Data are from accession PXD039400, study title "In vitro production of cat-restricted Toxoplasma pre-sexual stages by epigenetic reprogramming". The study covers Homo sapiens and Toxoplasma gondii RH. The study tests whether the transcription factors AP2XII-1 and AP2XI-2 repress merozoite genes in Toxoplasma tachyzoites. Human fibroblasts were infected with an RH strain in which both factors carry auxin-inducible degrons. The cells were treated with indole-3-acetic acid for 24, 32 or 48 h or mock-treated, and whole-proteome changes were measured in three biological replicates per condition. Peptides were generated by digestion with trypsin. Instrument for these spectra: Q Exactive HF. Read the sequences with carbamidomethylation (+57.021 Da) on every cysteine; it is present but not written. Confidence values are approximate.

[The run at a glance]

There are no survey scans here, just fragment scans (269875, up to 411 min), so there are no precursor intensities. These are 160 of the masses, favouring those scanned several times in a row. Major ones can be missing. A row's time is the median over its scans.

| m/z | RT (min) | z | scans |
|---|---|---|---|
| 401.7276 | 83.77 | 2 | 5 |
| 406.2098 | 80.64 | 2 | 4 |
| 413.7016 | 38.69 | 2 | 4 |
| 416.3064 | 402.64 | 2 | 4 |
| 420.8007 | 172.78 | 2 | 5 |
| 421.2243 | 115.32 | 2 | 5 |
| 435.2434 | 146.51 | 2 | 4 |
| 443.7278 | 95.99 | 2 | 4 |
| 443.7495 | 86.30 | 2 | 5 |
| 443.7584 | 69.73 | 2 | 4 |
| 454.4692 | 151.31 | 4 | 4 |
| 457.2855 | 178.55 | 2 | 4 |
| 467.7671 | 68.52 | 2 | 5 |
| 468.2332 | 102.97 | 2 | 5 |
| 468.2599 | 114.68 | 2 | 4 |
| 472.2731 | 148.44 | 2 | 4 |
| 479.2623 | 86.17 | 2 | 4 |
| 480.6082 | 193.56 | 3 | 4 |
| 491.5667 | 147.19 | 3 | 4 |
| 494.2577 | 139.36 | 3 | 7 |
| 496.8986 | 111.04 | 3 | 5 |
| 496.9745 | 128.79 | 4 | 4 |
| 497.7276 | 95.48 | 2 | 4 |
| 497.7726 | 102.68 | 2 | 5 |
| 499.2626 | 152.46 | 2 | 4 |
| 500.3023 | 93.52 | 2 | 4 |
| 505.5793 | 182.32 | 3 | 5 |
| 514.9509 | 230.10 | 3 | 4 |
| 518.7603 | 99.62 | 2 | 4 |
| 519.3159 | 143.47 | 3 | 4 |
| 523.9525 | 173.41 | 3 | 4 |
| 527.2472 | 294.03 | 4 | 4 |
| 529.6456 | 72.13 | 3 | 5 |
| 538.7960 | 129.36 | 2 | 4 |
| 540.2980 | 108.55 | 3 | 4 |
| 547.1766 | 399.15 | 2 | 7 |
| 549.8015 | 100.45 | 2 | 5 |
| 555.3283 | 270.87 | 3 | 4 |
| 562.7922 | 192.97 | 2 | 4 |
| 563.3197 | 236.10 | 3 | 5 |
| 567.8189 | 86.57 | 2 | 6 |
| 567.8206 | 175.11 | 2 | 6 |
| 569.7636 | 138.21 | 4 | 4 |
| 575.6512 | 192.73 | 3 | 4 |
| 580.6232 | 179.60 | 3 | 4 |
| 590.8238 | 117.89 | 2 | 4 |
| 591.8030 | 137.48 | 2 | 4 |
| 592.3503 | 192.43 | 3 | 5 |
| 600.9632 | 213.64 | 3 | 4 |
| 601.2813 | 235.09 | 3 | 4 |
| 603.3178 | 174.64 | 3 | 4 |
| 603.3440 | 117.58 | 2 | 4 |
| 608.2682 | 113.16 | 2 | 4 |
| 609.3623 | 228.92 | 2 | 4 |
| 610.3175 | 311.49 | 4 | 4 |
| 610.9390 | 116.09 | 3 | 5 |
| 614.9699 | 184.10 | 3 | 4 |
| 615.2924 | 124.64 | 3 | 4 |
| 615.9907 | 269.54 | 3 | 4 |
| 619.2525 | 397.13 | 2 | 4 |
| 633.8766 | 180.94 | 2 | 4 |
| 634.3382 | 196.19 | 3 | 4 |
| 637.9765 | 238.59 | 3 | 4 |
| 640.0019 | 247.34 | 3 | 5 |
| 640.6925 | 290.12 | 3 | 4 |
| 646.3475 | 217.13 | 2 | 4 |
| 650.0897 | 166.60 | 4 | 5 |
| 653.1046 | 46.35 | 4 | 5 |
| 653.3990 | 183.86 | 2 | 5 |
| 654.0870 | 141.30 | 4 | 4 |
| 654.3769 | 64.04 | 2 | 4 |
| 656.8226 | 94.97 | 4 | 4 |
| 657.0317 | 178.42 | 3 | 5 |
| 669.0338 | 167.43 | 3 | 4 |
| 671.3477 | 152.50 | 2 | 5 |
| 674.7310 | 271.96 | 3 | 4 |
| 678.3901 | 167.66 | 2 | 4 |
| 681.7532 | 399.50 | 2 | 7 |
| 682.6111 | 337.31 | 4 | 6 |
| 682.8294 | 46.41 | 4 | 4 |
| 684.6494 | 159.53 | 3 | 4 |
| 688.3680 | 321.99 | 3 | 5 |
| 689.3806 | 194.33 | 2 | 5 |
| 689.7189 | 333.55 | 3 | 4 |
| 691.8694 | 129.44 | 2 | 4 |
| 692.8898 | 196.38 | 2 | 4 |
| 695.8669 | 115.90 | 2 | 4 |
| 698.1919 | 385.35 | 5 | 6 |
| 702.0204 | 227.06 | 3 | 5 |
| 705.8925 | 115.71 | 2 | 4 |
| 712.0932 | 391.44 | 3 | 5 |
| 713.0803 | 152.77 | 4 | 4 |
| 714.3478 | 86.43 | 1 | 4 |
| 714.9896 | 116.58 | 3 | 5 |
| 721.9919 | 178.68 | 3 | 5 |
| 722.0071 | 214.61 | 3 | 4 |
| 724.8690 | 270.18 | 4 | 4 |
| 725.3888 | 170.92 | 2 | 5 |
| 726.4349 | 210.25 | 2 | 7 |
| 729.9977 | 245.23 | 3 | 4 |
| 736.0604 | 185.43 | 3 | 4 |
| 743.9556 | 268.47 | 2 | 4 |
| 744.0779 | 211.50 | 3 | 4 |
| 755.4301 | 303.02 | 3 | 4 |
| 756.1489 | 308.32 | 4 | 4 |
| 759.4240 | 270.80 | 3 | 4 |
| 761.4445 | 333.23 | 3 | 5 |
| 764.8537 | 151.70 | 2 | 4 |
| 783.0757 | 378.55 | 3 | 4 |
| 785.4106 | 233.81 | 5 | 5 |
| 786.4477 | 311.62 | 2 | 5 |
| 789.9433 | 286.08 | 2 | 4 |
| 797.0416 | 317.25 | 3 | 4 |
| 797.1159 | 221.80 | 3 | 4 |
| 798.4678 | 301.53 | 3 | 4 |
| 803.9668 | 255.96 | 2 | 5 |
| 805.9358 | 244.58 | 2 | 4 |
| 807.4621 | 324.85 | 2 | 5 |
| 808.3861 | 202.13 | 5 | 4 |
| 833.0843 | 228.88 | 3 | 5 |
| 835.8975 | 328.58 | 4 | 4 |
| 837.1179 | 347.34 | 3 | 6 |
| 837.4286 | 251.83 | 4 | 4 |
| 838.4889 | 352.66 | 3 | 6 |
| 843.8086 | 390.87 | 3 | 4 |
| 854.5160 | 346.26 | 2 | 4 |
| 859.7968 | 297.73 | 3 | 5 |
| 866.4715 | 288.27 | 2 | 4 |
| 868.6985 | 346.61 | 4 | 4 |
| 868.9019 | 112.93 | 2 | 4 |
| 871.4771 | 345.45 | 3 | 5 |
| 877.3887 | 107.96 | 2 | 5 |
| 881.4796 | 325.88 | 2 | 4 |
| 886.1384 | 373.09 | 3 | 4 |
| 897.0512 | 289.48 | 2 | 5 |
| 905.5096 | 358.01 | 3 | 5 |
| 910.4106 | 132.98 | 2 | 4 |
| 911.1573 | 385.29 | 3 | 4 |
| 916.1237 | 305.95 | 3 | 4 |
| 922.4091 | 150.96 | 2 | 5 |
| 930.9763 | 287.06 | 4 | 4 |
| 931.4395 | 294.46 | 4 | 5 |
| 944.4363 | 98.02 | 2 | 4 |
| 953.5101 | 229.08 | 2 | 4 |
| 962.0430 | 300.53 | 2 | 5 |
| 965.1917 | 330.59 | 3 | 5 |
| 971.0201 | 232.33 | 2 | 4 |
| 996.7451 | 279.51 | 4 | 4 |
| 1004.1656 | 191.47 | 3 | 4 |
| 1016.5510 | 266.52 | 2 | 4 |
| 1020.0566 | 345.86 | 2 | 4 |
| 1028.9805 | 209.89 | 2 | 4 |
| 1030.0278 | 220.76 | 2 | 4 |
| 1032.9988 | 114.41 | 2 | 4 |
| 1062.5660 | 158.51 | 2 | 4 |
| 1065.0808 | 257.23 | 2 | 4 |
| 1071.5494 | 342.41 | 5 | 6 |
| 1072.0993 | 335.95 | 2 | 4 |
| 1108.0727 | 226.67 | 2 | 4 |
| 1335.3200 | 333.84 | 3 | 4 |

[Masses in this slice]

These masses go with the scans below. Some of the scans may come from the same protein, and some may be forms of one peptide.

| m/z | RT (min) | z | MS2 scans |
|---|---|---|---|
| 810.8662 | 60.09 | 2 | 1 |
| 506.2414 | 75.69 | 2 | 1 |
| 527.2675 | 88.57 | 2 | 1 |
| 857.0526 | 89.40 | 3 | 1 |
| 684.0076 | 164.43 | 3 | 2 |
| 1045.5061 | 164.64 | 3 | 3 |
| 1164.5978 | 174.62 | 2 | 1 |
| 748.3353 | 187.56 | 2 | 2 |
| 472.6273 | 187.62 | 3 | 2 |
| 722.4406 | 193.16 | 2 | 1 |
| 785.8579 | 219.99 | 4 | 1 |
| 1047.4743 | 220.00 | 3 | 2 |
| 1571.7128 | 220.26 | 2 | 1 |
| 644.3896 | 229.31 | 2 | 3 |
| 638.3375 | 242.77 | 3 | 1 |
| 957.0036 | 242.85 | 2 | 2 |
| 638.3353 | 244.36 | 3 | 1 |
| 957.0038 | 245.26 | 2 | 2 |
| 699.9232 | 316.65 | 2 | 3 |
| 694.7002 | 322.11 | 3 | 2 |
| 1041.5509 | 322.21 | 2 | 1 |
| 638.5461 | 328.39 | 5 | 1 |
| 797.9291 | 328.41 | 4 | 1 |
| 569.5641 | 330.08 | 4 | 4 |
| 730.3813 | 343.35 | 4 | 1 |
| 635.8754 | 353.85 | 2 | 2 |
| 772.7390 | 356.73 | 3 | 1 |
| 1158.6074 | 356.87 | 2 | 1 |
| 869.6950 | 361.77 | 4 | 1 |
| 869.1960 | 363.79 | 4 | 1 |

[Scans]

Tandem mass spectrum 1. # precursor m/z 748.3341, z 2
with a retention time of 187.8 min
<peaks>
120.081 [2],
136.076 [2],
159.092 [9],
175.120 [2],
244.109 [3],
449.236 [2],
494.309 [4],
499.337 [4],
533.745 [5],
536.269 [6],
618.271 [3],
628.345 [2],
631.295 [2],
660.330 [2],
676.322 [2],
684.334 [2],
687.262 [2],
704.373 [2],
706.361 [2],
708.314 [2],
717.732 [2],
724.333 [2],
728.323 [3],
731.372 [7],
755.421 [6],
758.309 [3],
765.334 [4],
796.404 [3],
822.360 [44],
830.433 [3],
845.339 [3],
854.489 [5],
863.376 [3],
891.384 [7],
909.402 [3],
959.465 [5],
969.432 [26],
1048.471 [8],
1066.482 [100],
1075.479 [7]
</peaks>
Peak annotations: y5 = 449.236 | y6 +S = 536.269 | y8 +GD = 708.314 | y9 +G = 765.334 | y10 +G = 822.360 | y11 +F = 969.432 | y12 +P = 1066.482 | y12^2 = 533.745 | b2 +GW = 244.109 | y12-H2O = 1048.471 | y13-NH3^2 = 618.271 | immonium F = 120.081 | immonium W = 159.092
Ranking:
1. GWWPFGGGDSSASGK, probability 99%

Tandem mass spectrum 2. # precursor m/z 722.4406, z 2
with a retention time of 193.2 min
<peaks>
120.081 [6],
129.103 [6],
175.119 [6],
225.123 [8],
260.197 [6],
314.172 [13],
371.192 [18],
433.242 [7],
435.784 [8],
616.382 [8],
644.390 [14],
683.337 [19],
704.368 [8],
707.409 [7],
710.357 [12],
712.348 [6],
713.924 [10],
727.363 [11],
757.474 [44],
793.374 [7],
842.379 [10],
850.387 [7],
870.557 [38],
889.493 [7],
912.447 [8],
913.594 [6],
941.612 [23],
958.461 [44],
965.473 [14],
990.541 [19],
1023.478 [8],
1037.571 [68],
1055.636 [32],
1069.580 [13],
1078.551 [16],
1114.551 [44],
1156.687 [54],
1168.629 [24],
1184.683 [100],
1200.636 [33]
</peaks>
Peak annotations: y2 +LK = 260.197 | b5 = 644.390 | b6 +I = 757.474 | b7 +L = 870.557 | b7^2 = 435.784 | b9 +AN = 1055.636 | b10 +E = 1184.683 | y1-H2O = 129.103 | a10 = 1156.687 | p-NH3^2 = 713.924 | immonium F = 120.081
Ranking:
1. RQVFLILANELK, probability 90%

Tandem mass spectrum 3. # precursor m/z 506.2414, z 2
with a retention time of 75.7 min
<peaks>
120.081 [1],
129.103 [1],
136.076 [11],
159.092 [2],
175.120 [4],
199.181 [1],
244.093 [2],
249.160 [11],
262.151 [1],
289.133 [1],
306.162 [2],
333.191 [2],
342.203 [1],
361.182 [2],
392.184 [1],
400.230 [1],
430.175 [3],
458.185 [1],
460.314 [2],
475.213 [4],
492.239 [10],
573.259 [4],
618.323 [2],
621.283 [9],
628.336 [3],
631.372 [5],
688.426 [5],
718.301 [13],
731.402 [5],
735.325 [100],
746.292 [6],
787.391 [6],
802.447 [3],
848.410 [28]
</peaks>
Peak annotations: y1 +R = 175.120 | y2 +M = 306.162 | y3 +W = 492.239 | y4 +E = 621.283 | y5 +N = 735.325 | y6 +I = 848.410 | y2-NH3 = 289.133 | y3-NH3 = 475.213 | y5-NH3 = 718.301 | a2 = 249.160 | int. NE = 244.093 | int. NEW = 430.175 | immonium Y = 136.076 | immonium W = 159.092
Ranking:
1. YINEWMR, probability 99%

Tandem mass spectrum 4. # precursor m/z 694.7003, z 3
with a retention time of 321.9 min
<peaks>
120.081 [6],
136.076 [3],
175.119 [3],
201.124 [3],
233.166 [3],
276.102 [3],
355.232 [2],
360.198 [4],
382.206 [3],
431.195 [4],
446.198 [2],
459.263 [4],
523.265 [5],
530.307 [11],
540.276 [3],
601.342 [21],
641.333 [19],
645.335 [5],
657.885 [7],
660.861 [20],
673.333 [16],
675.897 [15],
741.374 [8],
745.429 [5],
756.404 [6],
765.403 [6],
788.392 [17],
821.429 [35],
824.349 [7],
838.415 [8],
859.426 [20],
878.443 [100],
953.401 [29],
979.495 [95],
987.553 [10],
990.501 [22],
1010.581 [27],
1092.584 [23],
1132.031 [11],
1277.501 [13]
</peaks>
Peak annotations: y1 +R = 175.119 | y3 +AN = 360.198 | y4 +V = 459.263 | y5 +A = 530.307 | y6 +A = 601.342 | y8 +GY = 821.429 | y9 +G = 878.443 | y10 +T = 979.495 | y11 +L = 1092.584 | b3 +M(ox)GA = 276.102 | b5 +AV = 446.198 | b8 +GGI = 673.333 | b11 +FGL = 990.501 | b5-CH4SO = 382.206 | b9-CH4SO = 756.404 | b10-H2O = 859.426 | a8 = 645.335 | immonium F = 120.081 | immonium Y = 136.076
Ranking:
1. M(ox)GAAVGGIFGLLTGGYAAVANR, probability 99%

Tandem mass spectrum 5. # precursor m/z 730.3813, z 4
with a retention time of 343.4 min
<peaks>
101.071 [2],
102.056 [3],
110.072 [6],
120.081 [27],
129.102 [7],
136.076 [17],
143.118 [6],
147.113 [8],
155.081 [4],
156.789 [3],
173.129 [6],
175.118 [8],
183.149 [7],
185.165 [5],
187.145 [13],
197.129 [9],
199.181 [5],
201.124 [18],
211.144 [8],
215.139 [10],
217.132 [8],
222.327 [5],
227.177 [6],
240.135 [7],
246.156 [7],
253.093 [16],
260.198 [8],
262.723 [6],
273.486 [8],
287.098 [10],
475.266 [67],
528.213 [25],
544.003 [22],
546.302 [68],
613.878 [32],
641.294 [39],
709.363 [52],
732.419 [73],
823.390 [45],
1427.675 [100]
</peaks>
Peak annotations: y1 +R = 175.118 | y2 +A = 246.156 | y4 +TQ = 475.266 | y5 +A = 546.302 | y6 +Y = 709.363 | y7 +N = 823.390 | b2 +DH = 253.093 | b4 +FQ = 528.213 | b5 +L = 641.294 | int. LS-CO = 173.129 | int. LL-CO = 199.181 | int. LS = 201.124 | int. LL = 227.177 | immonium Q = 101.071 | immonium E = 102.056 | immonium H = 110.072 | immonium F = 120.081 | immonium Y = 136.076
Ranking:
1. DHFQLFELLLSQHQLVFNYATQAR, probability 90%

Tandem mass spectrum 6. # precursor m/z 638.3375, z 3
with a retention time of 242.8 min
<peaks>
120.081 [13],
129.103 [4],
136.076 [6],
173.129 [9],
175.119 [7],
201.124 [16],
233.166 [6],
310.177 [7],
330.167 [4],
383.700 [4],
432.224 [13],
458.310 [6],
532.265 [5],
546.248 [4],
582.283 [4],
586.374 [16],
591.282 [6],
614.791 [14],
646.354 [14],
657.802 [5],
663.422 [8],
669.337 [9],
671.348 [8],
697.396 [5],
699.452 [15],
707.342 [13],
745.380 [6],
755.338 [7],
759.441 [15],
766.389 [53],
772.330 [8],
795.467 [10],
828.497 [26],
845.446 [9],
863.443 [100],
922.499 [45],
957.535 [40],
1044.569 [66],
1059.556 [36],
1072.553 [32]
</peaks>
Peak annotations: y1 +R = 175.119 | y5 = 669.337 | y6 +P = 766.389 | y6^2 = 383.700 | y7 +P = 863.443 | y7^2 = 432.224 | immonium F = 120.081 | immonium Y = 136.076
Ranking:
1. LLQSLYNAFPPSFPYR, probability 90%

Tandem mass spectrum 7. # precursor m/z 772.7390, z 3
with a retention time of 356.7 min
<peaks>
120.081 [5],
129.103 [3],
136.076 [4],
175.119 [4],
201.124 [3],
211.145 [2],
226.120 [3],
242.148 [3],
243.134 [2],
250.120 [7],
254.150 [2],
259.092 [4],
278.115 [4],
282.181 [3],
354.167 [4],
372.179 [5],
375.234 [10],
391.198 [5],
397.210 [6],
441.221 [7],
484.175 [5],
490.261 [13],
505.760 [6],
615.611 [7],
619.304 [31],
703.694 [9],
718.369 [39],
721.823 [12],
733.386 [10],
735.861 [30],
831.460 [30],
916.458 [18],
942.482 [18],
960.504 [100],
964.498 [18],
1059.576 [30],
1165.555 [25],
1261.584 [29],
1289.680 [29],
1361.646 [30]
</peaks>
Peak annotations: y1 +R = 175.119 | y3 +SI = 375.234 | y4 +D = 490.261 | y5 +E = 619.304 | y6 +V = 718.369 | y7 +L = 831.460 | y8 +E = 960.504 | y9 +V = 1059.576 | y18^2 = 916.458 | b2 +EE = 259.092 | b3 +I = 372.179 | y8-H2O = 942.482 | y19-NH3^2 = 964.498 | b3-H2O = 354.167 | int. LS = 201.124 | int. AAV = 242.148 | int. EI = 243.134
Ranking:
1. EEILSNGATISAAVELVEDSIR, probability 99%

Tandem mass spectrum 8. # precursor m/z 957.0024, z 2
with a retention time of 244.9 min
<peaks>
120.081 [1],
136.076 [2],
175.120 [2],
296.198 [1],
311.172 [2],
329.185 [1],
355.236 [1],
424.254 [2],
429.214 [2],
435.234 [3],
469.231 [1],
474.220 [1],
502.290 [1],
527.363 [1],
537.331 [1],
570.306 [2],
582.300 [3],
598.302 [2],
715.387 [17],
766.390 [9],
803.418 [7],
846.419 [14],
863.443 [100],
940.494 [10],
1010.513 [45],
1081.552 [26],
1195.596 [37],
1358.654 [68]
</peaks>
Same neutral mass as scan 6, at another charge, but 2 min later. Shared peaks include scan 6's y1, y6 and y7.
Peak annotations: y1 +R = 175.120 | y3 +PY = 435.234 | y4 +F = 582.300 | y6 +PS = 766.390 | y7 +P = 863.443 | y8 +F = 1010.513 | y9 +A = 1081.552 | y10 +N = 1195.596 | y10^2 = 598.302 | y11 +Y = 1358.654 | b3 +LLQ = 355.236 | y7-NH3 = 846.419 | b4-H2O = 424.254 | int. LQS-H2O = 311.172 | int. LQS = 329.185 | int. FPPS = 429.214 | immonium F = 120.081 | immonium Y = 136.076
Ranking:
1. LLQSLYNAFPPSFPYR, probability 99%

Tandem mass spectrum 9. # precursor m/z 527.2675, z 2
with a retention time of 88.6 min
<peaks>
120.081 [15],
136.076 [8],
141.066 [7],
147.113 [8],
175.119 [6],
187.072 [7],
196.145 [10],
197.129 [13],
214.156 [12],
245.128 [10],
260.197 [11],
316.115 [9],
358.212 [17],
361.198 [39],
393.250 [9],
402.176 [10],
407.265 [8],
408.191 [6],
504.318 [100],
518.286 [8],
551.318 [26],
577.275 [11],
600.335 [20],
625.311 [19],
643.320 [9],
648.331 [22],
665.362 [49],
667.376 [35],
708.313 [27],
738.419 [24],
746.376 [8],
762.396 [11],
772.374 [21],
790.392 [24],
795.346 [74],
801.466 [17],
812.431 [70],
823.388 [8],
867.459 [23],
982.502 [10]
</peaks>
Peak annotations: y1 +K = 147.113 | y2 +L = 260.197 | y3 +F = 407.265 | y4 +P = 504.318 | y5 +Y = 667.376 | y6 +A = 738.419 | y7 +E = 867.459 | b2 +AD = 187.072 | b3 +E = 316.115 | y6-NH3^2 = 361.198 | int. PFL = 358.212 | int. YPF = 408.191 | immonium F = 120.081 | immonium Y = 136.076
Ranking:
1. ADEAYPFLK, probability 99%
Probably mixed in: QIFNGTFVK, charge 2, m/z 527.29; its peaks: y3 = 393.250 | y5 = 551.318 | y6 = 665.362 | y7 = 812.431

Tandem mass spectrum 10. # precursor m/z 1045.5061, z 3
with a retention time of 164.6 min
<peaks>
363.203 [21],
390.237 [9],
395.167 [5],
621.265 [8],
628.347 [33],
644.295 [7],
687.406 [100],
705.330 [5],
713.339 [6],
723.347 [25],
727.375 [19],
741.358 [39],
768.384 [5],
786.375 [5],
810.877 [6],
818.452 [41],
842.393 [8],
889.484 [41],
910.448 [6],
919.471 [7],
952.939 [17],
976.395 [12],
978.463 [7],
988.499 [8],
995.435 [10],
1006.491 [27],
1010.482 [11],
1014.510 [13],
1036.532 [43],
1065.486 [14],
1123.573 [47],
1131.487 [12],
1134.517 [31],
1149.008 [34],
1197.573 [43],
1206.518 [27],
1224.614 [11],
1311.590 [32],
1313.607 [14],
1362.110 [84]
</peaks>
Peak annotations: y4 = 390.237 | y7 +PSL = 687.406 | y8 +M = 818.452 | y9 +A = 889.484 | y10 +F = 1036.532 | y11 +S = 1123.573 | y12 +T = 1224.614 | y25^2 = 1197.573 | b8 = 741.358 | b11 +PPA = 1006.491 | b8-H2O = 723.347 | b11-H2O = 988.499 | int. PPPA = 363.203
Ranking:
1. GFSSPPPAPPAPPSTSSSSSSTSFAMPSLSVGK, probability 90%

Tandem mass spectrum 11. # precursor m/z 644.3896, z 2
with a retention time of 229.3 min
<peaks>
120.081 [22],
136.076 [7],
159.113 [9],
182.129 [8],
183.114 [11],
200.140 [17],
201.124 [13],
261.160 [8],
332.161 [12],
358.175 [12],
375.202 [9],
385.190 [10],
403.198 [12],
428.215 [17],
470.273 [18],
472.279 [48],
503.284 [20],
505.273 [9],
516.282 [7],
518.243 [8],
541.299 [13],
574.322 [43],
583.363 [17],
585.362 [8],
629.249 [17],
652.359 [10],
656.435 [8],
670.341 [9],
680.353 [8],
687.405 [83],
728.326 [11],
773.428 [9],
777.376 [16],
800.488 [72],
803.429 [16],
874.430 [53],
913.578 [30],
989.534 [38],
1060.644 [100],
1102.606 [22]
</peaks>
Peak annotations: y4 = 503.284 | y5 +A = 574.322 | y6 +L = 687.405 | y7 +I = 800.488 | y8 +L = 913.578 | y9 +F = 1060.644 | b3 +QVF = 375.202 | b3-NH3 = 358.175 | b4-H2O = 470.273 | b5-H2O = 583.363 | a2 = 200.140 | int. FL = 261.160 | int. LANE = 428.215 | immonium F = 120.081
Ranking:
1. QVFLILANELK, probability 99%

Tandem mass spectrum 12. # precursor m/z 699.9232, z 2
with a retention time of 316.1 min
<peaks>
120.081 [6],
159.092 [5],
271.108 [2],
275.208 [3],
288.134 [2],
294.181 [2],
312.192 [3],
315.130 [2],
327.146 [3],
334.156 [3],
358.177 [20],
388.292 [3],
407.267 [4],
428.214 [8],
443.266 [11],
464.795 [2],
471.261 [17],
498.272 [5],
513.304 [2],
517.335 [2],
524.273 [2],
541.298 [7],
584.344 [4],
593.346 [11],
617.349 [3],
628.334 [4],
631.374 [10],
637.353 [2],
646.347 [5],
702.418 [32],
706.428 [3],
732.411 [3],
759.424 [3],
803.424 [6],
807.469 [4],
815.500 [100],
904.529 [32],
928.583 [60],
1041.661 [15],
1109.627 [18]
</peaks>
Peak annotations: y2 +KK = 275.208 | y3 +L = 388.292 | y4 +E = 517.335 | y5 +N = 631.374 | y6 +A = 702.418 | y7 +L = 815.500 | y8 +I = 928.583 | y8^2 = 464.795 | y9 +L = 1041.661 | b3 +(pyro)-QVF = 358.177 | b4 +L = 471.261 | b5 +I = 584.344 | a4 = 443.266 | int. ANE = 315.130 | int. LANE = 428.214 | immonium F = 120.081
Ranking:
1. (pyro)-QVFLILANELKK, probability 99%

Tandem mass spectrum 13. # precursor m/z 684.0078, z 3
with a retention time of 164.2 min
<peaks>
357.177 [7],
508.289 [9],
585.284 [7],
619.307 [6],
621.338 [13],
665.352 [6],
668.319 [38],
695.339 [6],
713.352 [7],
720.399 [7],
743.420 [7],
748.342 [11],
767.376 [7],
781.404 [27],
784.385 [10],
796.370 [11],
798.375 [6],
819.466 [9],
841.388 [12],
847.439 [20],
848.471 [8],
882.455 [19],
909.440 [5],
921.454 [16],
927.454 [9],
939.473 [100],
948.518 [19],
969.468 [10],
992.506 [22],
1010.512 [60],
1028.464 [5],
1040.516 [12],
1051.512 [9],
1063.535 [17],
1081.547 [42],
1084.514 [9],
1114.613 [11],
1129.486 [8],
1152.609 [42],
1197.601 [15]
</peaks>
Peak annotations: y4 = 508.289 | y5 +C = 668.319 | y6 +L = 781.404 | y7 +T = 882.455 | y8 +G = 939.473 | y9 +A = 1010.512 | y10 +A = 1081.547 | b3 +IEN = 357.177 | b5 +VE = 585.284 | b6 +Q = 713.352 | b7 +A = 784.385 | b9 +GQ = 969.468 | y8-H2O = 921.454 | y9-H2O = 992.506 | y10-H2O = 1063.535 | b6-H2O = 695.339
Ranking:
1. IENVEQAGQAAGTLCSVFR, probability 99%

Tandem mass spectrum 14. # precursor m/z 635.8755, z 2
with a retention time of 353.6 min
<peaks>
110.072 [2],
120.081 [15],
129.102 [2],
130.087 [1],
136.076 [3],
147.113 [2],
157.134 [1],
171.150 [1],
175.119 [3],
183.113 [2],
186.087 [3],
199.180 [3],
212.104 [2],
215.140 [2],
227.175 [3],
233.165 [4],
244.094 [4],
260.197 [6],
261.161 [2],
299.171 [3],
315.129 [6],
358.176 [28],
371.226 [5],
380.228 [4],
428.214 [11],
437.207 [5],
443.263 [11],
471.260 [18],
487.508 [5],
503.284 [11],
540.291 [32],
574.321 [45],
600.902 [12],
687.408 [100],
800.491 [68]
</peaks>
Against scan 11, this peptide measures about 17.03 Da lighter. Recurring here: that scan's y4, y5, y6 and y7. Moved by the same mass: that scan's b3 to 358.176.
Peak annotations: y1 +K = 147.113 | y2 +L = 260.197 | y4 +NE = 503.284 | y5 +A = 574.321 | y6 +L = 687.408 | y7 +I = 800.491 | b3 +(pyro)-QVF = 358.176 | b4 +L = 471.260 | y1-H2O = 129.102 | y1-NH3 = 130.087 | y3-H2O = 371.226 | a2 = 183.113 | a4 = 443.263 | int. AN = 186.087 | int. LI-CO = 199.180 | int. LI = 227.175 | int. FL-CO = 233.165 | int. NE = 244.094 | int. FL = 261.161 | int. LAN = 299.171 | int. ANE = 315.129 | int. LANE = 428.214 | immonium F = 120.081
Ranking:
1. (pyro)-QVFLILANELK, probability 99%

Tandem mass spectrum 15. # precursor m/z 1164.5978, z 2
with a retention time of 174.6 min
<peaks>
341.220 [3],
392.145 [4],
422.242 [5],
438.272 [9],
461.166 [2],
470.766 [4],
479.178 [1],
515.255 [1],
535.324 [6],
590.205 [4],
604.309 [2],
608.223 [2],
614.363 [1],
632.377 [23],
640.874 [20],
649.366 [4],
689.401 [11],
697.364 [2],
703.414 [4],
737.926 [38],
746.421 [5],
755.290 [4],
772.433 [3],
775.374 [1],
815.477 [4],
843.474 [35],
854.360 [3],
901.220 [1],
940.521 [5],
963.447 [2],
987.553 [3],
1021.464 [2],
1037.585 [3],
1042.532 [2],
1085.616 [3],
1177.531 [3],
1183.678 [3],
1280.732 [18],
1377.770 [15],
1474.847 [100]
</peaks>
Peak annotations: y3 +PPK = 341.220 | y4 +P = 438.272 | y5 +P = 535.324 | y6 +P = 632.377 | y7 +A = 703.414 | y11 = 987.553 | y13 +PV = 1183.678 | y14 +P = 1280.732 | y14^2 = 640.874 | y15^2 +P = 689.401 | y16 +P = 1474.847 | y16^2 = 737.926 | b4 = 479.178 | b5 +E = 608.223 | b6 +F = 755.290 | b7 +V = 854.360 | b4-H2O = 461.166 | b5-H2O = 590.205 | int. EFD = 392.145
Ranking:
1. SEFDEFVPPPPVGGAVAPPPPPK, probability 99%

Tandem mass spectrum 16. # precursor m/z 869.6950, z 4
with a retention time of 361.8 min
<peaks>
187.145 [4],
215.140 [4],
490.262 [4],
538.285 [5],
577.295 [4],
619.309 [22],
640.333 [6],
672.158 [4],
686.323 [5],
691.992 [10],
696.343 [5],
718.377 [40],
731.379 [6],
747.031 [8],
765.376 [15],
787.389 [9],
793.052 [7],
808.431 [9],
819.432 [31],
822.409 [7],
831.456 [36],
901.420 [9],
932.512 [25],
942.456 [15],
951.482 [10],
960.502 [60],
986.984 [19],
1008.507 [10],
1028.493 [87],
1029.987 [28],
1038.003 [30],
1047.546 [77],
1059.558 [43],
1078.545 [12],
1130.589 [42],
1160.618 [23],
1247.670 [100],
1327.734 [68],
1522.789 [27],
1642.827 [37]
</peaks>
Peak annotations: y4 = 490.262 | y5 +E = 619.309 | y6 +V = 718.377 | y7 +L = 831.456 | y8 +E = 960.502 | y9 +V = 1059.558 | y10 +A = 1130.589 | b6 = 787.389 | b7 +N = 901.420 | b12^2 = 765.376 | b13 +L = 1642.827 | b14^3 +S = 577.295 | b17^2 +N(deam)GA = 986.984 | b18^3 +T = 691.992 | b16-H2O^2 = 942.456 | b18-H2O^2 = 1028.493 | int. TI-CO = 187.145 | int. TI = 215.140
Ranking:
1. HVQFFQNEKEEILSN(deam)GATISAAVELVEDSIR selected as M+1, probability 85%
2. something unlisted, probability 15%

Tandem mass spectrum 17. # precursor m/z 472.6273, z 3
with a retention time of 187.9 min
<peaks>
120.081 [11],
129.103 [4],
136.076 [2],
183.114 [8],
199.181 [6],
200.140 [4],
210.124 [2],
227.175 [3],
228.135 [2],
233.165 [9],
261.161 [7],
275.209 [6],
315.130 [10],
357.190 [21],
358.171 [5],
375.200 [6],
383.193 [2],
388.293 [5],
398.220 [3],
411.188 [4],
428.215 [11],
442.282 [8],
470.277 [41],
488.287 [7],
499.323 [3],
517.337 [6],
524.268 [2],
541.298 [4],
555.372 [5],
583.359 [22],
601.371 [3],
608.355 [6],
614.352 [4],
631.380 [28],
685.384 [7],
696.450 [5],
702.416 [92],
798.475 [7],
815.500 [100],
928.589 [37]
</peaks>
Relative to scan 12, the neutral mass is about 17.03 Da heavier. Shared peaks include scan 12's y2, y3, y4, y5, y6, y7 and y8. Shifted by that mass: that scan's b3 to 375.200, b4 to 488.287, b5 to 601.371.
Peak annotations: y2 +KK = 275.209 | y3 +L = 388.293 | y4 +E = 517.337 | y5 +N = 631.380 | y6 +A = 702.416 | y7 +L = 815.500 | y8 +I = 928.589 | b2 +QV = 228.135 | b3 +F = 375.200 | b4 +L = 488.287 | b5 +I = 601.371 | y1-H2O = 129.103 | y4-H2O = 499.323 | y5-NH3 = 614.352 | y6-NH3 = 685.384 | y7-NH3 = 798.475 | b2-H2O = 210.124 | b3-H2O = 357.190 | b4-H2O = 470.277 | b5-H2O = 583.359 | b6-H2O = 696.450 | a2 = 200.140 | int. LI-CO = 199.181 | int. LI = 227.175 | int. FL-CO = 233.165 | int. FL = 261.161 | int. ANE = 315.130 | int. LANE = 428.215 | immonium F = 120.081
Ranking:
1. QVFLILANELKK, probability 99%

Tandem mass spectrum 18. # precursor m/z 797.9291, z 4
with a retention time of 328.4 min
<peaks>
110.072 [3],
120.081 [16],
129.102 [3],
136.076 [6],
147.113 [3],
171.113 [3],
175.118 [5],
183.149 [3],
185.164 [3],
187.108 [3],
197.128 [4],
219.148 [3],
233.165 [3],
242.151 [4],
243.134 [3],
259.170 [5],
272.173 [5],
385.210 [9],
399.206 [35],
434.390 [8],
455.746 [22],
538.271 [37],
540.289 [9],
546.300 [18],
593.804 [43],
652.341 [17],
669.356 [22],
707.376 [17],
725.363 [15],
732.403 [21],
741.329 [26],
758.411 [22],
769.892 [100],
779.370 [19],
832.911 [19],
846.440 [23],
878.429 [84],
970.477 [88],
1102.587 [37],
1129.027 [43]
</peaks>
Peak annotations: y1 +R = 175.118 | y5 = 546.300 | y8 +FNY = 970.477 | b5 = 669.356 | b6^2 +Q = 399.206 | b7^2 +L = 455.746 | b9^2 +FE = 593.804 | immonium H = 110.072 | immonium F = 120.081 | immonium Y = 136.076
Ranking:
1. IRDHFQLFELLLSQHQLVFNYATQAR selected as M+1, probability 85%
2. something unlisted, probability 15%

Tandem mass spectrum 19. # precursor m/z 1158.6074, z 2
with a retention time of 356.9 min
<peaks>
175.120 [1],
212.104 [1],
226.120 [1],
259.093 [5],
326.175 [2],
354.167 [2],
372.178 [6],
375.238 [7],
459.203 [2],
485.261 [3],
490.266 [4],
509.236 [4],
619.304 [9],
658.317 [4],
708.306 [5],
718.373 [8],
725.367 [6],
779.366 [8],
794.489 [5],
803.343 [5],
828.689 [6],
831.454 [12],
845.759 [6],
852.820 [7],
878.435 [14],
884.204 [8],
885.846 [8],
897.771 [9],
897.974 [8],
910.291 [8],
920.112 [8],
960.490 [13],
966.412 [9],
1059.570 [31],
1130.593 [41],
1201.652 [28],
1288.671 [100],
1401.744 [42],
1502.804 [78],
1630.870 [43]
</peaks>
Same neutral mass as scan 7, in a different charge state and at about the same time. The peaks in common include scan 7's y1, y3, y4, y5, y6, y7, y8 and y9.
Peak annotations: y1 +R = 175.120 | y3 +SI = 375.238 | y4 +D = 490.266 | y5 +E = 619.304 | y6 +V = 718.373 | y7 +L = 831.454 | y8 +E = 960.490 | y9 +V = 1059.570 | y10 +A = 1130.593 | y11 +A = 1201.652 | y12 +S = 1288.671 | y13 +I = 1401.744 | y14 +T = 1502.804 | y16 +GA = 1630.870 | b2 +EE = 259.093 | b3 +I = 372.178 | b4 +L = 485.261 | b3-H2O = 354.167
Ranking:
1. EEILSNGATISAAVELVEDSIR, probability 99%

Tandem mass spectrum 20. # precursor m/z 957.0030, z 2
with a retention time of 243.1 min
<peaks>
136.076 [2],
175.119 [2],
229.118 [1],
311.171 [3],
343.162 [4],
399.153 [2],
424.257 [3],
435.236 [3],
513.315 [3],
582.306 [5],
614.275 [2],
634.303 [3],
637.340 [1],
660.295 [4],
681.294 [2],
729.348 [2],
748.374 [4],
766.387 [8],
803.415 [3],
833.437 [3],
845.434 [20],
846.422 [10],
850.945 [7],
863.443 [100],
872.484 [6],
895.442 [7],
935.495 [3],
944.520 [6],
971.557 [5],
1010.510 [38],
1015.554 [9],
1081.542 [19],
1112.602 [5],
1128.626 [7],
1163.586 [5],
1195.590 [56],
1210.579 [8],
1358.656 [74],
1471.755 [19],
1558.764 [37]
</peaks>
The same neutral mass as scan 6, at another charge and at about the same time. Shared peaks include that scan's y1, y6 and y7.
Peak annotations: y1 +R = 175.119 | y3 +PY = 435.236 | y4 +F = 582.306 | y6 +PS = 766.387 | y7 +P = 863.443 | y8 +F = 1010.510 | y9 +A = 1081.542 | y10 +N = 1195.590 | y11 +Y = 1358.656 | y13 +SL = 1558.764 | y6-H2O = 748.374 | y7-H2O = 845.434 | y7-NH3 = 846.422 | b4-H2O = 424.257 | immonium Y = 136.076
Ranking:
1. LLQSLYNAFPPSFPYR, probability 99%

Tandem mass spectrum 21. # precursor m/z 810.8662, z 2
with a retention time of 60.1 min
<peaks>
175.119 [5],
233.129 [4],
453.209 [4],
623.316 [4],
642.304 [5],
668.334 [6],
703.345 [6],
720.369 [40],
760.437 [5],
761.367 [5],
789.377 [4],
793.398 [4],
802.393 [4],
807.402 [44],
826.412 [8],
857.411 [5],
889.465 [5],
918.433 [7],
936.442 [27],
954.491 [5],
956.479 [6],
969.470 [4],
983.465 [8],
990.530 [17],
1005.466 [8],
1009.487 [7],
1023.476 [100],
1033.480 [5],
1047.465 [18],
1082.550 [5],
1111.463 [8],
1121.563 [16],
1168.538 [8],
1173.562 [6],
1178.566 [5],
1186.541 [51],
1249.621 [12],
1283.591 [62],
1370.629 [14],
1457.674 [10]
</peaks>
Peak annotations: y1 +R = 175.119 | y3 +YD = 453.209 | y5 +GI = 623.316 | y6 +P = 720.369 | y7 +S = 807.402 | y8 +E = 936.442 | y9 +S = 1023.476 | y10 +Y = 1186.541 | y11 +P = 1283.591 | y11^2 = 642.304 | y12 +S = 1370.629 | y13 +S = 1457.674 | y6-NH3 = 703.345 | y8-H2O = 918.433 | y9-H2O = 1005.466
Ranking:
1. YSSPYSESPGIYDR, probability 99%

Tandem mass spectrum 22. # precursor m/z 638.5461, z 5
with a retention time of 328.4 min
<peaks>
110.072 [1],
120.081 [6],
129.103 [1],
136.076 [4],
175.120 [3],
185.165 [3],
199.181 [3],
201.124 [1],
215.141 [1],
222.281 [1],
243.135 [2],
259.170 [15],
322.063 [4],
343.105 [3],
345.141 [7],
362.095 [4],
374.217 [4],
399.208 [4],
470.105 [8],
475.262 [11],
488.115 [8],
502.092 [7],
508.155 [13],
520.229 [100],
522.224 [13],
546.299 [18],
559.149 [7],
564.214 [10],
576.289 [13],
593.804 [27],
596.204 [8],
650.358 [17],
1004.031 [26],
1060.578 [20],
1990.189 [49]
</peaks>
Peak annotations: y1 +R = 175.120 | y3 +QA = 374.217 | y4 +T = 475.262 | y5 +A = 546.299 | b6^2 = 399.208 | b9^2 +LFE = 593.804 | b10^2 +L = 650.358 | immonium H = 110.072 | immonium F = 120.081 | immonium Y = 136.076
Ranking:
1. IRDHFQLFELLLSQHQLVFNYATQAR selected as M+1, probability 30%
2. IRDHFQLFELLLSQ(deam)HQLVFNYATQAR, probability 30%
3. IRDHFQLFELLLSQHQ(deam)LVFNYATQAR, probability 25%
The extra dalton could be deamidation or an isotope peak.

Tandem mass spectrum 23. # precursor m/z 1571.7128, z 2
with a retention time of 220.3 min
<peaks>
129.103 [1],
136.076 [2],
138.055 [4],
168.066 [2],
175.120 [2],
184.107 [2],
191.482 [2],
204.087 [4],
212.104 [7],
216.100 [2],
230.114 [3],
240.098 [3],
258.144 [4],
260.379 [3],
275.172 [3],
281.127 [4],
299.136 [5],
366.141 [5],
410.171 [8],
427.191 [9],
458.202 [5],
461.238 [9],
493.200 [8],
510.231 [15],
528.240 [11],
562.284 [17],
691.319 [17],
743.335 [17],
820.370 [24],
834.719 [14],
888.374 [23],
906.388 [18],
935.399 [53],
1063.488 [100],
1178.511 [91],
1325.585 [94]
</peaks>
Peak annotations: y2 +QK = 275.172 | y4 +GE = 461.238 | y5 +T = 562.284 | y6 +E = 691.319 | y7 +E = 820.370 | y8 +D = 935.399 | y9 +K = 1063.488 | y10 +D = 1178.511 | y11 +F = 1325.585 | b2 +NP = 212.104 | b3 +S = 299.136 | b4 +Q = 427.191 | b5 +T = 528.240 | b7 +QS = 743.335 | b8 +Y = 906.388 | y1-H2O = 129.103 | y2-NH3 = 258.144 | b3-H2O = 281.127 | b4-NH3 = 410.171 | b5-H2O = 510.231 | b8-H2O = 888.374 | a2 = 184.107 | int. SQ = 216.100 | int. QT = 230.114 | immonium Y = 136.076
Ranking:
1. NPSQTQSYYTQFLEQFDKDEETGEQK selected as M+2, probability 98%

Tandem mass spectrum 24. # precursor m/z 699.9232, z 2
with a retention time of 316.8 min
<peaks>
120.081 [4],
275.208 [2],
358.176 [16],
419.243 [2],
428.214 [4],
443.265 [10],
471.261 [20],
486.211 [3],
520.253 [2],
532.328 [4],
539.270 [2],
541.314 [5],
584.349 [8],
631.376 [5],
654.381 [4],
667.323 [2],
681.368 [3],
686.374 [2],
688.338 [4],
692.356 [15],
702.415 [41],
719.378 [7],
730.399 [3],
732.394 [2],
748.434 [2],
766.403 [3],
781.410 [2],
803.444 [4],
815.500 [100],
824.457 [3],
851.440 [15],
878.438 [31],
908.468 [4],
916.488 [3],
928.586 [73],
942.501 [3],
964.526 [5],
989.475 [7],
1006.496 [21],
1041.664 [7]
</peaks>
The same precursor as scan 12. Recurring here: that scan's b4, b5, y2, y5, y6, y7, y8 and y9.
Peak annotations: y2 +KK = 275.208 | y5 +NEL = 631.376 | y6 +A = 702.415 | y7 +L = 815.500 | y8 +I = 928.586 | y9 +L = 1041.664 | b3 +(pyro)-QVF = 358.176 | b4 +L = 471.261 | b5 +I = 584.349 | a4 = 443.265 | int. LANE = 428.214 | immonium F = 120.081
Ranking:
1. (pyro)-QVFLILANELKK, probability 99%

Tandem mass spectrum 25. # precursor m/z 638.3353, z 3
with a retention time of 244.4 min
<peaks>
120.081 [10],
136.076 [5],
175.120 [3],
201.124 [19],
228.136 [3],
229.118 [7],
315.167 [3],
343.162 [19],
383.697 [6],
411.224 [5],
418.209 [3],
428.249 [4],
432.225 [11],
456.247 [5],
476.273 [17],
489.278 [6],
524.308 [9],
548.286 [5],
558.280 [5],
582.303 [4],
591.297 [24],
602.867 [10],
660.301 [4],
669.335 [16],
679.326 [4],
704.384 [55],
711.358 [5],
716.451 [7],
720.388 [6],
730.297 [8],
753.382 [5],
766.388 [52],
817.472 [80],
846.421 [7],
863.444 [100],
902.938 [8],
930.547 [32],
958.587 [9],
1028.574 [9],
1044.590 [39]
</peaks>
Same neutral mass as scan 8, in a different charge state. The peaks in common include that scan's y1, y4, y6 and y7.
Peak annotations: y1 +R = 175.120 | y4 +FPY = 582.303 | y5 +S = 669.335 | y6 +P = 766.388 | y6^2 = 383.697 | y7 +P = 863.444 | y7^2 = 432.225 | y3-NH3 = 418.209 | y7-NH3 = 846.421 | immonium F = 120.081 | immonium Y = 136.076
Ranking:
1. LLQSLYNAFPPSFPYR, probability 90%
Probably mixed in: DLNLLLDSLEK, charge 2, m/z 636.86; its peaks: b2 = 229.118 | b3 = 343.162 | b4 = 456.247 | y4 = 476.273 | y5 = 591.297 | y6 = 704.384 | y7 = 817.472 | y8 = 930.547 | y9 = 1044.590

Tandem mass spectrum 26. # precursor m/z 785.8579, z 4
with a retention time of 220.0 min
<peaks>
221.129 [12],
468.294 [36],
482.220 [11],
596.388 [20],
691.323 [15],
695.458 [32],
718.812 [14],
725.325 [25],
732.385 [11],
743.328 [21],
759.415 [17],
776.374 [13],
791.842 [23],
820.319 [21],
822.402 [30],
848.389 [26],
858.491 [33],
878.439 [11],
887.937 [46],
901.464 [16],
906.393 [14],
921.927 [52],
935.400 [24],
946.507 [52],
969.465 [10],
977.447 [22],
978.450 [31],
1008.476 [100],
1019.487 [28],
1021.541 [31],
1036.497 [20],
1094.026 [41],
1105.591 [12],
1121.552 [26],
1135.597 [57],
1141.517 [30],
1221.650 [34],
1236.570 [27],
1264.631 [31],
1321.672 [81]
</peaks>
Peak annotations: y6 = 691.323 | y8 +DE = 935.400 | y13^2 = 791.842 | y14^2 +L = 848.389 | y15^2 +F = 921.927 | y17^2 +TQ = 1036.497 | b7 = 743.328 | b8 +Y = 906.393 | y12-NH3^2 = 718.812 | y16-NH3^2 = 977.447 | b7-H2O = 725.325
Ranking:
1. NPSQTQSYYTQFLEQFDKDEETGEQK, probability 90%

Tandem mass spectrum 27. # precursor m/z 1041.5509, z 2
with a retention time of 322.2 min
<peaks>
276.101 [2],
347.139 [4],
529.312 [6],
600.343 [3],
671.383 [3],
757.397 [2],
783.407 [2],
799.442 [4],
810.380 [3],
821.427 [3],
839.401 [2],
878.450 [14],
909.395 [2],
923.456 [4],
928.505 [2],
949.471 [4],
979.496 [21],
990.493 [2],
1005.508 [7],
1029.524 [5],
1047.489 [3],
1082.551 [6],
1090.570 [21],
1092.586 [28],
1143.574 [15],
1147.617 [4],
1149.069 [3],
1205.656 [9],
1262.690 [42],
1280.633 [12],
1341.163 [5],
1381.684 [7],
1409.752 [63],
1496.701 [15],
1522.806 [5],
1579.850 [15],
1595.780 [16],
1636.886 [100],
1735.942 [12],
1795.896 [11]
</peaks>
Same neutral mass as scan 4, in a different charge state and at about the same time. Recurring here: scan 4's b3, b11, y8, y9, y10 and y11.
Peak annotations: y8 = 821.427 | y9 +G = 878.450 | y10 +T = 979.496 | y11 +L = 1092.586 | y12 +L = 1205.656 | y13 +G = 1262.690 | y14 +F = 1409.752 | y16 +GI = 1579.850 | y17 +G = 1636.886 | y18 +V = 1735.942 | b3 +M(ox)GA = 276.101 | b4 +A = 347.139 | b11 = 990.493
Ranking:
1. M(ox)GAAVGGIFGLLTGGYAAVANR, probability 99%

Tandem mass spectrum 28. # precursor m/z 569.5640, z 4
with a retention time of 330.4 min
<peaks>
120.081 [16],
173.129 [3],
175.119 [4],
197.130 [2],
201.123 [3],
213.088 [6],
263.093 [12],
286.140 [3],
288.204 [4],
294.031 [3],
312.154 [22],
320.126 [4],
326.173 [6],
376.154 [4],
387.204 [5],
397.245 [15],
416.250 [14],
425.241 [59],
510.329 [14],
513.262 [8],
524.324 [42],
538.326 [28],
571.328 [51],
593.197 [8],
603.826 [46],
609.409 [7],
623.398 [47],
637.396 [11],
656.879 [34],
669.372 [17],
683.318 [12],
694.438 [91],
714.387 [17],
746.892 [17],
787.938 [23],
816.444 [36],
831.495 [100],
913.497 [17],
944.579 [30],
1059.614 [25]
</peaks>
Peak annotations: y1 +R = 175.119 | y2 +L = 288.204 | y4 +VH = 524.324 | y5 +V = 623.398 | y6 +A = 694.438 | y7 +H = 831.495 | y7^2 = 416.250 | y8 +L = 944.579 | y9 +D = 1059.614 | y10^2 +M(ox) = 603.826 | b3 +LPD = 326.173 | b4 +V = 425.241 | b5 +I = 538.326 | b6 +V = 637.396 | a4 = 397.245 | a5 = 510.329 | int. PD = 213.088 | int. DGL = 286.140 | int. PDV = 312.154 | int. FDG = 320.126 | int. LM(ox)D = 376.154 | immonium F = 120.081
Ranking:
1. LPDVIVFDGLM(ox)DLHAVVHLR, probability 99%

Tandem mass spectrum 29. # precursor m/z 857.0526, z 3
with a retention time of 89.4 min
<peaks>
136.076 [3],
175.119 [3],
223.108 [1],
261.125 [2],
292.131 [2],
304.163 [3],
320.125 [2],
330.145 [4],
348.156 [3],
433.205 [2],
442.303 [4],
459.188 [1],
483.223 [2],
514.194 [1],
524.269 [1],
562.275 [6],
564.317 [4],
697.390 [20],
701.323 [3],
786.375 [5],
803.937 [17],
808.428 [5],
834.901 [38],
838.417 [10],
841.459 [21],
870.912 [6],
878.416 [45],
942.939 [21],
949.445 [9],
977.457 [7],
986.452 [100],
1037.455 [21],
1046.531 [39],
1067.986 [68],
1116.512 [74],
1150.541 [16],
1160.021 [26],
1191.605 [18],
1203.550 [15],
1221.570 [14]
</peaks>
Peak annotations: y1 +R = 175.119 | y2 +E = 304.163 | y3 +E = 433.205 | y8^2 = 562.275 | y10^2 +YD = 701.323 | y12^2 +GI = 786.375 | y13^2 +P = 834.901 | y14^2 +S = 878.416 | y15^2 +E = 942.939 | y16^2 +S = 986.452 | y17^2 +Y = 1067.986 | y18^2 +P = 1116.512 | y19^2 +S = 1160.021 | y20^2 +S = 1203.550 | y16-H2O^2 = 977.457 | b3-H2O = 320.125 | a2 = 223.108 | int. PY = 261.125 | int. SPY-H2O = 330.145 | int. SPY = 348.156 | immonium Y = 136.076
Ranking:
1. YSSPYSESPGIYDREYIEEER, probability 99%

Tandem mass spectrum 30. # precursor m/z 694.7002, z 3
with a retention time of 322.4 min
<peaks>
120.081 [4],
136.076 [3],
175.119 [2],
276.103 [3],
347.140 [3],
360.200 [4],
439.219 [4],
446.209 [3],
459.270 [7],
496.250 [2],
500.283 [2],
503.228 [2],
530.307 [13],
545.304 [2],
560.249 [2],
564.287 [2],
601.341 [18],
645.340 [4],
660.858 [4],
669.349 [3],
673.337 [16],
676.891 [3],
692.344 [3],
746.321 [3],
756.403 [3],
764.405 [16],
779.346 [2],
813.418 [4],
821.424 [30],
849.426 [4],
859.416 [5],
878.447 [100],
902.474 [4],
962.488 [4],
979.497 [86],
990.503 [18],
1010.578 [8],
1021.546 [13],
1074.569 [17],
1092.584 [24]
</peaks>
The same precursor as scan 4. Recurring here: that scan's y3, y4, y5, y6, y8, y9, y10 and y11.
Peak annotations: y1 +R = 175.119 | y3 +AN = 360.200 | y4 +V = 459.270 | y5 +A = 530.307 | y6 +A = 601.341 | y7 +Y = 764.405 | y8 +G = 821.424 | y9 +G = 878.447 | y10 +T = 979.497 | y11 +L = 1092.584 | b3 +M(ox)GA = 276.103 | b4 +A = 347.140 | b5 +V = 446.209 | b6 +G = 503.228 | b7 +G = 560.249 | b8 +I = 673.337 | b11 +FGL = 990.503 | y10-NH3 = 962.488 | y11-H2O = 1074.569 | b7-CH4SO = 496.250 | b9-CH4SO = 756.403 | b10-H2O = 859.416 | a8 = 645.340 | immonium F = 120.081 | immonium Y = 136.076
Ranking:
1. M(ox)GAAVGGIFGLLTGGYAAVANR, probability 99%

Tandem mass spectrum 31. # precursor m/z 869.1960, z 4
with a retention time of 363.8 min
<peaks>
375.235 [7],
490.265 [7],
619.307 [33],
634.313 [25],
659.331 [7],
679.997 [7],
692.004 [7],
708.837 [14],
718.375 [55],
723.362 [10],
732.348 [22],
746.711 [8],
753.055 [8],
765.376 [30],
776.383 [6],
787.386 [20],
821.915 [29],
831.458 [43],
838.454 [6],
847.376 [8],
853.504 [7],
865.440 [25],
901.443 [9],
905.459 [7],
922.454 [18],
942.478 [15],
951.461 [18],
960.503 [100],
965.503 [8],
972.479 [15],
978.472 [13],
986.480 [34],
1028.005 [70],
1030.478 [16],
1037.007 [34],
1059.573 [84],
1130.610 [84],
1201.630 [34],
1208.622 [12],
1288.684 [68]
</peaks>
Relative to scan 19, the neutral mass is about 1157.55 Da heavier. Recurring here: scan 19's y5, y6, y7, y8, y9, y10, y11 and y12.
Peak annotations: y3 +SIR = 375.235 | y4 +D = 490.265 | y5 +E = 619.307 | y6 +V = 718.375 | y7 +L = 831.458 | y8 +E = 960.503 | y9 +V = 1059.573 | y10 +A = 1130.610 | y11 +A = 1201.630 | y12 +S = 1288.684 | b5 = 659.331 | b6 +Q = 787.386 | b7 +N = 901.443 | b8 +E = 1030.478 | b11^2 +KEE = 708.837 | b12^2 +I = 765.376 | b13^2 +L = 821.915 | b14^2 +S = 865.440 | b15^2 +N = 922.454 | b16^3 +G = 634.313 | b17^2 +A = 986.480 | b18^2 +T = 1037.007 | b18-H2O^2 = 1028.005
Ranking:
1. HVQFFQNEKEEILSNGATISAAVELVEDSIR, probability 99%

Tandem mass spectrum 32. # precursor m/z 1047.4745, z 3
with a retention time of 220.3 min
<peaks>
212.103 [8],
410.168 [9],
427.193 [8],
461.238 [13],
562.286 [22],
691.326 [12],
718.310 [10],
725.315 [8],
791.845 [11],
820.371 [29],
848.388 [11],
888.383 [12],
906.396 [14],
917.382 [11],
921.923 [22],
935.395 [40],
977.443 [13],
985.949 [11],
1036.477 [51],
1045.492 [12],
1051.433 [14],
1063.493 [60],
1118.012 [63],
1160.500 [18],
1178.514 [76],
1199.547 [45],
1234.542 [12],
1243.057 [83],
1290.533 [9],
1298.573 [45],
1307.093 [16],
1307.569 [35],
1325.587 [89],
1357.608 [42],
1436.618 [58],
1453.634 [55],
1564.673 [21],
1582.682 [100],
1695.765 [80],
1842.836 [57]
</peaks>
The same neutral mass as scan 26, at another charge and at about the same time. Shared peaks include scan 26's b8, y6, y8, y13^2, y14^2, y15^2 and y17^2.
Peak annotations: y4 = 461.238 | y5 +T = 562.286 | y6 +E = 691.326 | y7 +E = 820.371 | y8 +D = 935.395 | y9 +K = 1063.493 | y10 +D = 1178.514 | y11 +F = 1325.587 | y12 +Q = 1453.634 | y13 +E = 1582.682 | y13^2 = 791.845 | y14 +L = 1695.765 | y14^2 = 848.388 | y15 +F = 1842.836 | y15^2 = 921.923 | y16^2 +Q = 985.949 | y17^2 +T = 1036.477 | y18^2 +Y = 1118.012 | y19^2 +Y = 1199.547 | y20^2 +S = 1243.057 | y21^2 +Q = 1307.093 | y22^2 +T = 1357.608 | b2 +NP = 212.103 | b4 +SQ = 427.193 | b8 = 906.396 | b11 +YTQ = 1298.573 | y8-H2O = 917.382 | y9-H2O = 1045.492 | y10-H2O = 1160.500 | y11-H2O = 1307.569 | y12-NH3 = 1436.618 | y12-H2O^2 = 718.310 | y13-H2O = 1564.673 | y16-NH3^2 = 977.443 | y20-NH3^2 = 1234.542 | b4-NH3 = 410.168 | b7-H2O = 725.315 | b8-H2O = 888.383 | b9-H2O = 1051.433
Ranking:
1. NPSQTQSYYTQFLEQFDKDEETGEQK, probability 99%

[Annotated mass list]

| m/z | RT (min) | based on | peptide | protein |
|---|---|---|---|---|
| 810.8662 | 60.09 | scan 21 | YSSPYSESPGIYDR | Reactive mitochondrial oxygen species modulator 1 domain-containing protein (B9PJA8) |
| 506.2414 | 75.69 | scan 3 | YINEWMR | Eukaryotic translation initiation factor 3 subunit M (B9PQ71) |
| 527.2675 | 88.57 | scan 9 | ADEAYPFLK | Eukaryotic translation initiation factor 3 subunit M (B9PQ71) |
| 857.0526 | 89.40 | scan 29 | YSSPYSESPGIYDREYIEEER | Reactive mitochondrial oxygen species modulator 1 domain-containing protein (B9PJA8) |
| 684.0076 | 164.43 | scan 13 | IENVEQAGQAAGTLCSVFR | Eukaryotic translation initiation factor 3 subunit M (B9PQ71) |
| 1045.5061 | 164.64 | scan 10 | GFSSPPPAPPAPPSTSSSSSSTSFAMPSLSVGK | Reactive mitochondrial oxygen species modulator 1 domain-containing protein (B9PJA8) |
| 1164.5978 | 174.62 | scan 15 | SEFDEFVPPPPVGGAVAPPPPPK | Reactive mitochondrial oxygen species modulator 1 domain-containing protein (B9PJA8) |
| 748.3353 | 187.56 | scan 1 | GWWPFGGGDSSASGK | Reactive mitochondrial oxygen species modulator 1 domain-containing protein (B9PJA8) |
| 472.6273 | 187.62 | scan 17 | QVFLILANELKK | Eukaryotic translation initiation factor 3 subunit M (B9PQ71) |
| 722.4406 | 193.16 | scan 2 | RQVFLILANELK | Eukaryotic translation initiation factor 3 subunit M (B9PQ71) |
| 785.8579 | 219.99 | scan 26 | NPSQTQSYYTQFLEQFDKDEETGEQK | Eukaryotic translation initiation factor 3 subunit M (B9PQ71) |
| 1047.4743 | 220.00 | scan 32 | NPSQTQSYYTQFLEQFDKDEETGEQK | Eukaryotic translation initiation factor 3 subunit M (B9PQ71) |
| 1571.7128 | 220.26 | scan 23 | NPSQTQSYYTQFLEQFDKDEETGEQK selected as M+2 | Eukaryotic translation initiation factor 3 subunit M (B9PQ71) |
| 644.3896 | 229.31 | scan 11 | QVFLILANELK | Eukaryotic translation initiation factor 3 subunit M (B9PQ71) |
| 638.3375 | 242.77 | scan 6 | LLQSLYNAFPPSFPYR | Eukaryotic translation initiation factor 3 subunit M (B9PQ71) |
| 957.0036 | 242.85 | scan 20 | LLQSLYNAFPPSFPYR | Eukaryotic translation initiation factor 3 subunit M (B9PQ71) |
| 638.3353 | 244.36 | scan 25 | LLQSLYNAFPPSFPYR | Eukaryotic translation initiation factor 3 subunit M (B9PQ71) |
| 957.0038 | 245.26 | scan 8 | LLQSLYNAFPPSFPYR | Eukaryotic translation initiation factor 3 subunit M (B9PQ71) |
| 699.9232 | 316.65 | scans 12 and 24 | (pyro)-QVFLILANELKK | Eukaryotic translation initiation factor 3 subunit M (B9PQ71) |
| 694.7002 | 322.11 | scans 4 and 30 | M(ox)GAAVGGIFGLLTGGYAAVANR | Reactive mitochondrial oxygen species modulator 1 domain-containing protein (B9PJA8) |
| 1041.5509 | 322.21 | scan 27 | M(ox)GAAVGGIFGLLTGGYAAVANR | Reactive mitochondrial oxygen species modulator 1 domain-containing protein (B9PJA8) |
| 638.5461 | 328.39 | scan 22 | IRDHFQLFELLLSQHQLVFNYATQAR selected as M+1 (uncertain) | Eukaryotic translation initiation factor 3 subunit M (B9PQ71) |
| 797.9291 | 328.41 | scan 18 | IRDHFQLFELLLSQHQLVFNYATQAR selected as M+1 | Eukaryotic translation initiation factor 3 subunit M (B9PQ71) |
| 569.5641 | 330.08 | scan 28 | LPDVIVFDGLM(ox)DLHAVVHLR | Eukaryotic translation initiation factor 3 subunit M (B9PQ71) |
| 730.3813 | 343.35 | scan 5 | DHFQLFELLLSQHQLVFNYATQAR | Eukaryotic translation initiation factor 3 subunit M (B9PQ71) |
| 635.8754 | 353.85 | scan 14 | (pyro)-QVFLILANELK | Eukaryotic translation initiation factor 3 subunit M (B9PQ71) |
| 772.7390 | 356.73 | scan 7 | EEILSNGATISAAVELVEDSIR | Eukaryotic translation initiation factor 3 subunit M (B9PQ71) |
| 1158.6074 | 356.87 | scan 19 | EEILSNGATISAAVELVEDSIR | Eukaryotic translation initiation factor 3 subunit M (B9PQ71) |
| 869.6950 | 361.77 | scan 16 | HVQFFQNEKEEILSN(deam)GATISAAVELVEDSIR selected as M+1 | Eukaryotic translation initiation factor 3 subunit M (B9PQ71) |
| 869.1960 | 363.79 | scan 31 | HVQFFQNEKEEILSNGATISAAVELVEDSIR | Eukaryotic translation initiation factor 3 subunit M (B9PQ71) |

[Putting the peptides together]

- Scans 1, 4, 10, 15, 21, 27, 29 and 30: 6 peptides of Reactive mitochondrial oxygen species modulator 1 domain-containing protein (BN1205_101250, B9PJA8, Toxoplasma gondii). These scans cover residues 2-16, 26-48, 63-95, 108-128 and 162-183 of its 263 residues.
- Scans 2, 3, 5, 6, 7, 8, 9, 11, 12, 13, 14, 16, 17, 18, 19, 20, 22, 23, 24, 25, 26, 28, 31 and 32: 13 peptides of Eukaryotic translation initiation factor 3 subunit M (BN1205_006590, B9PQ71, Toxoplasma gondii). These scans cover residues 32-83, 122-140, 152-167, 193-199, 209-221, 225-233 and 235-285 of its 463 residues.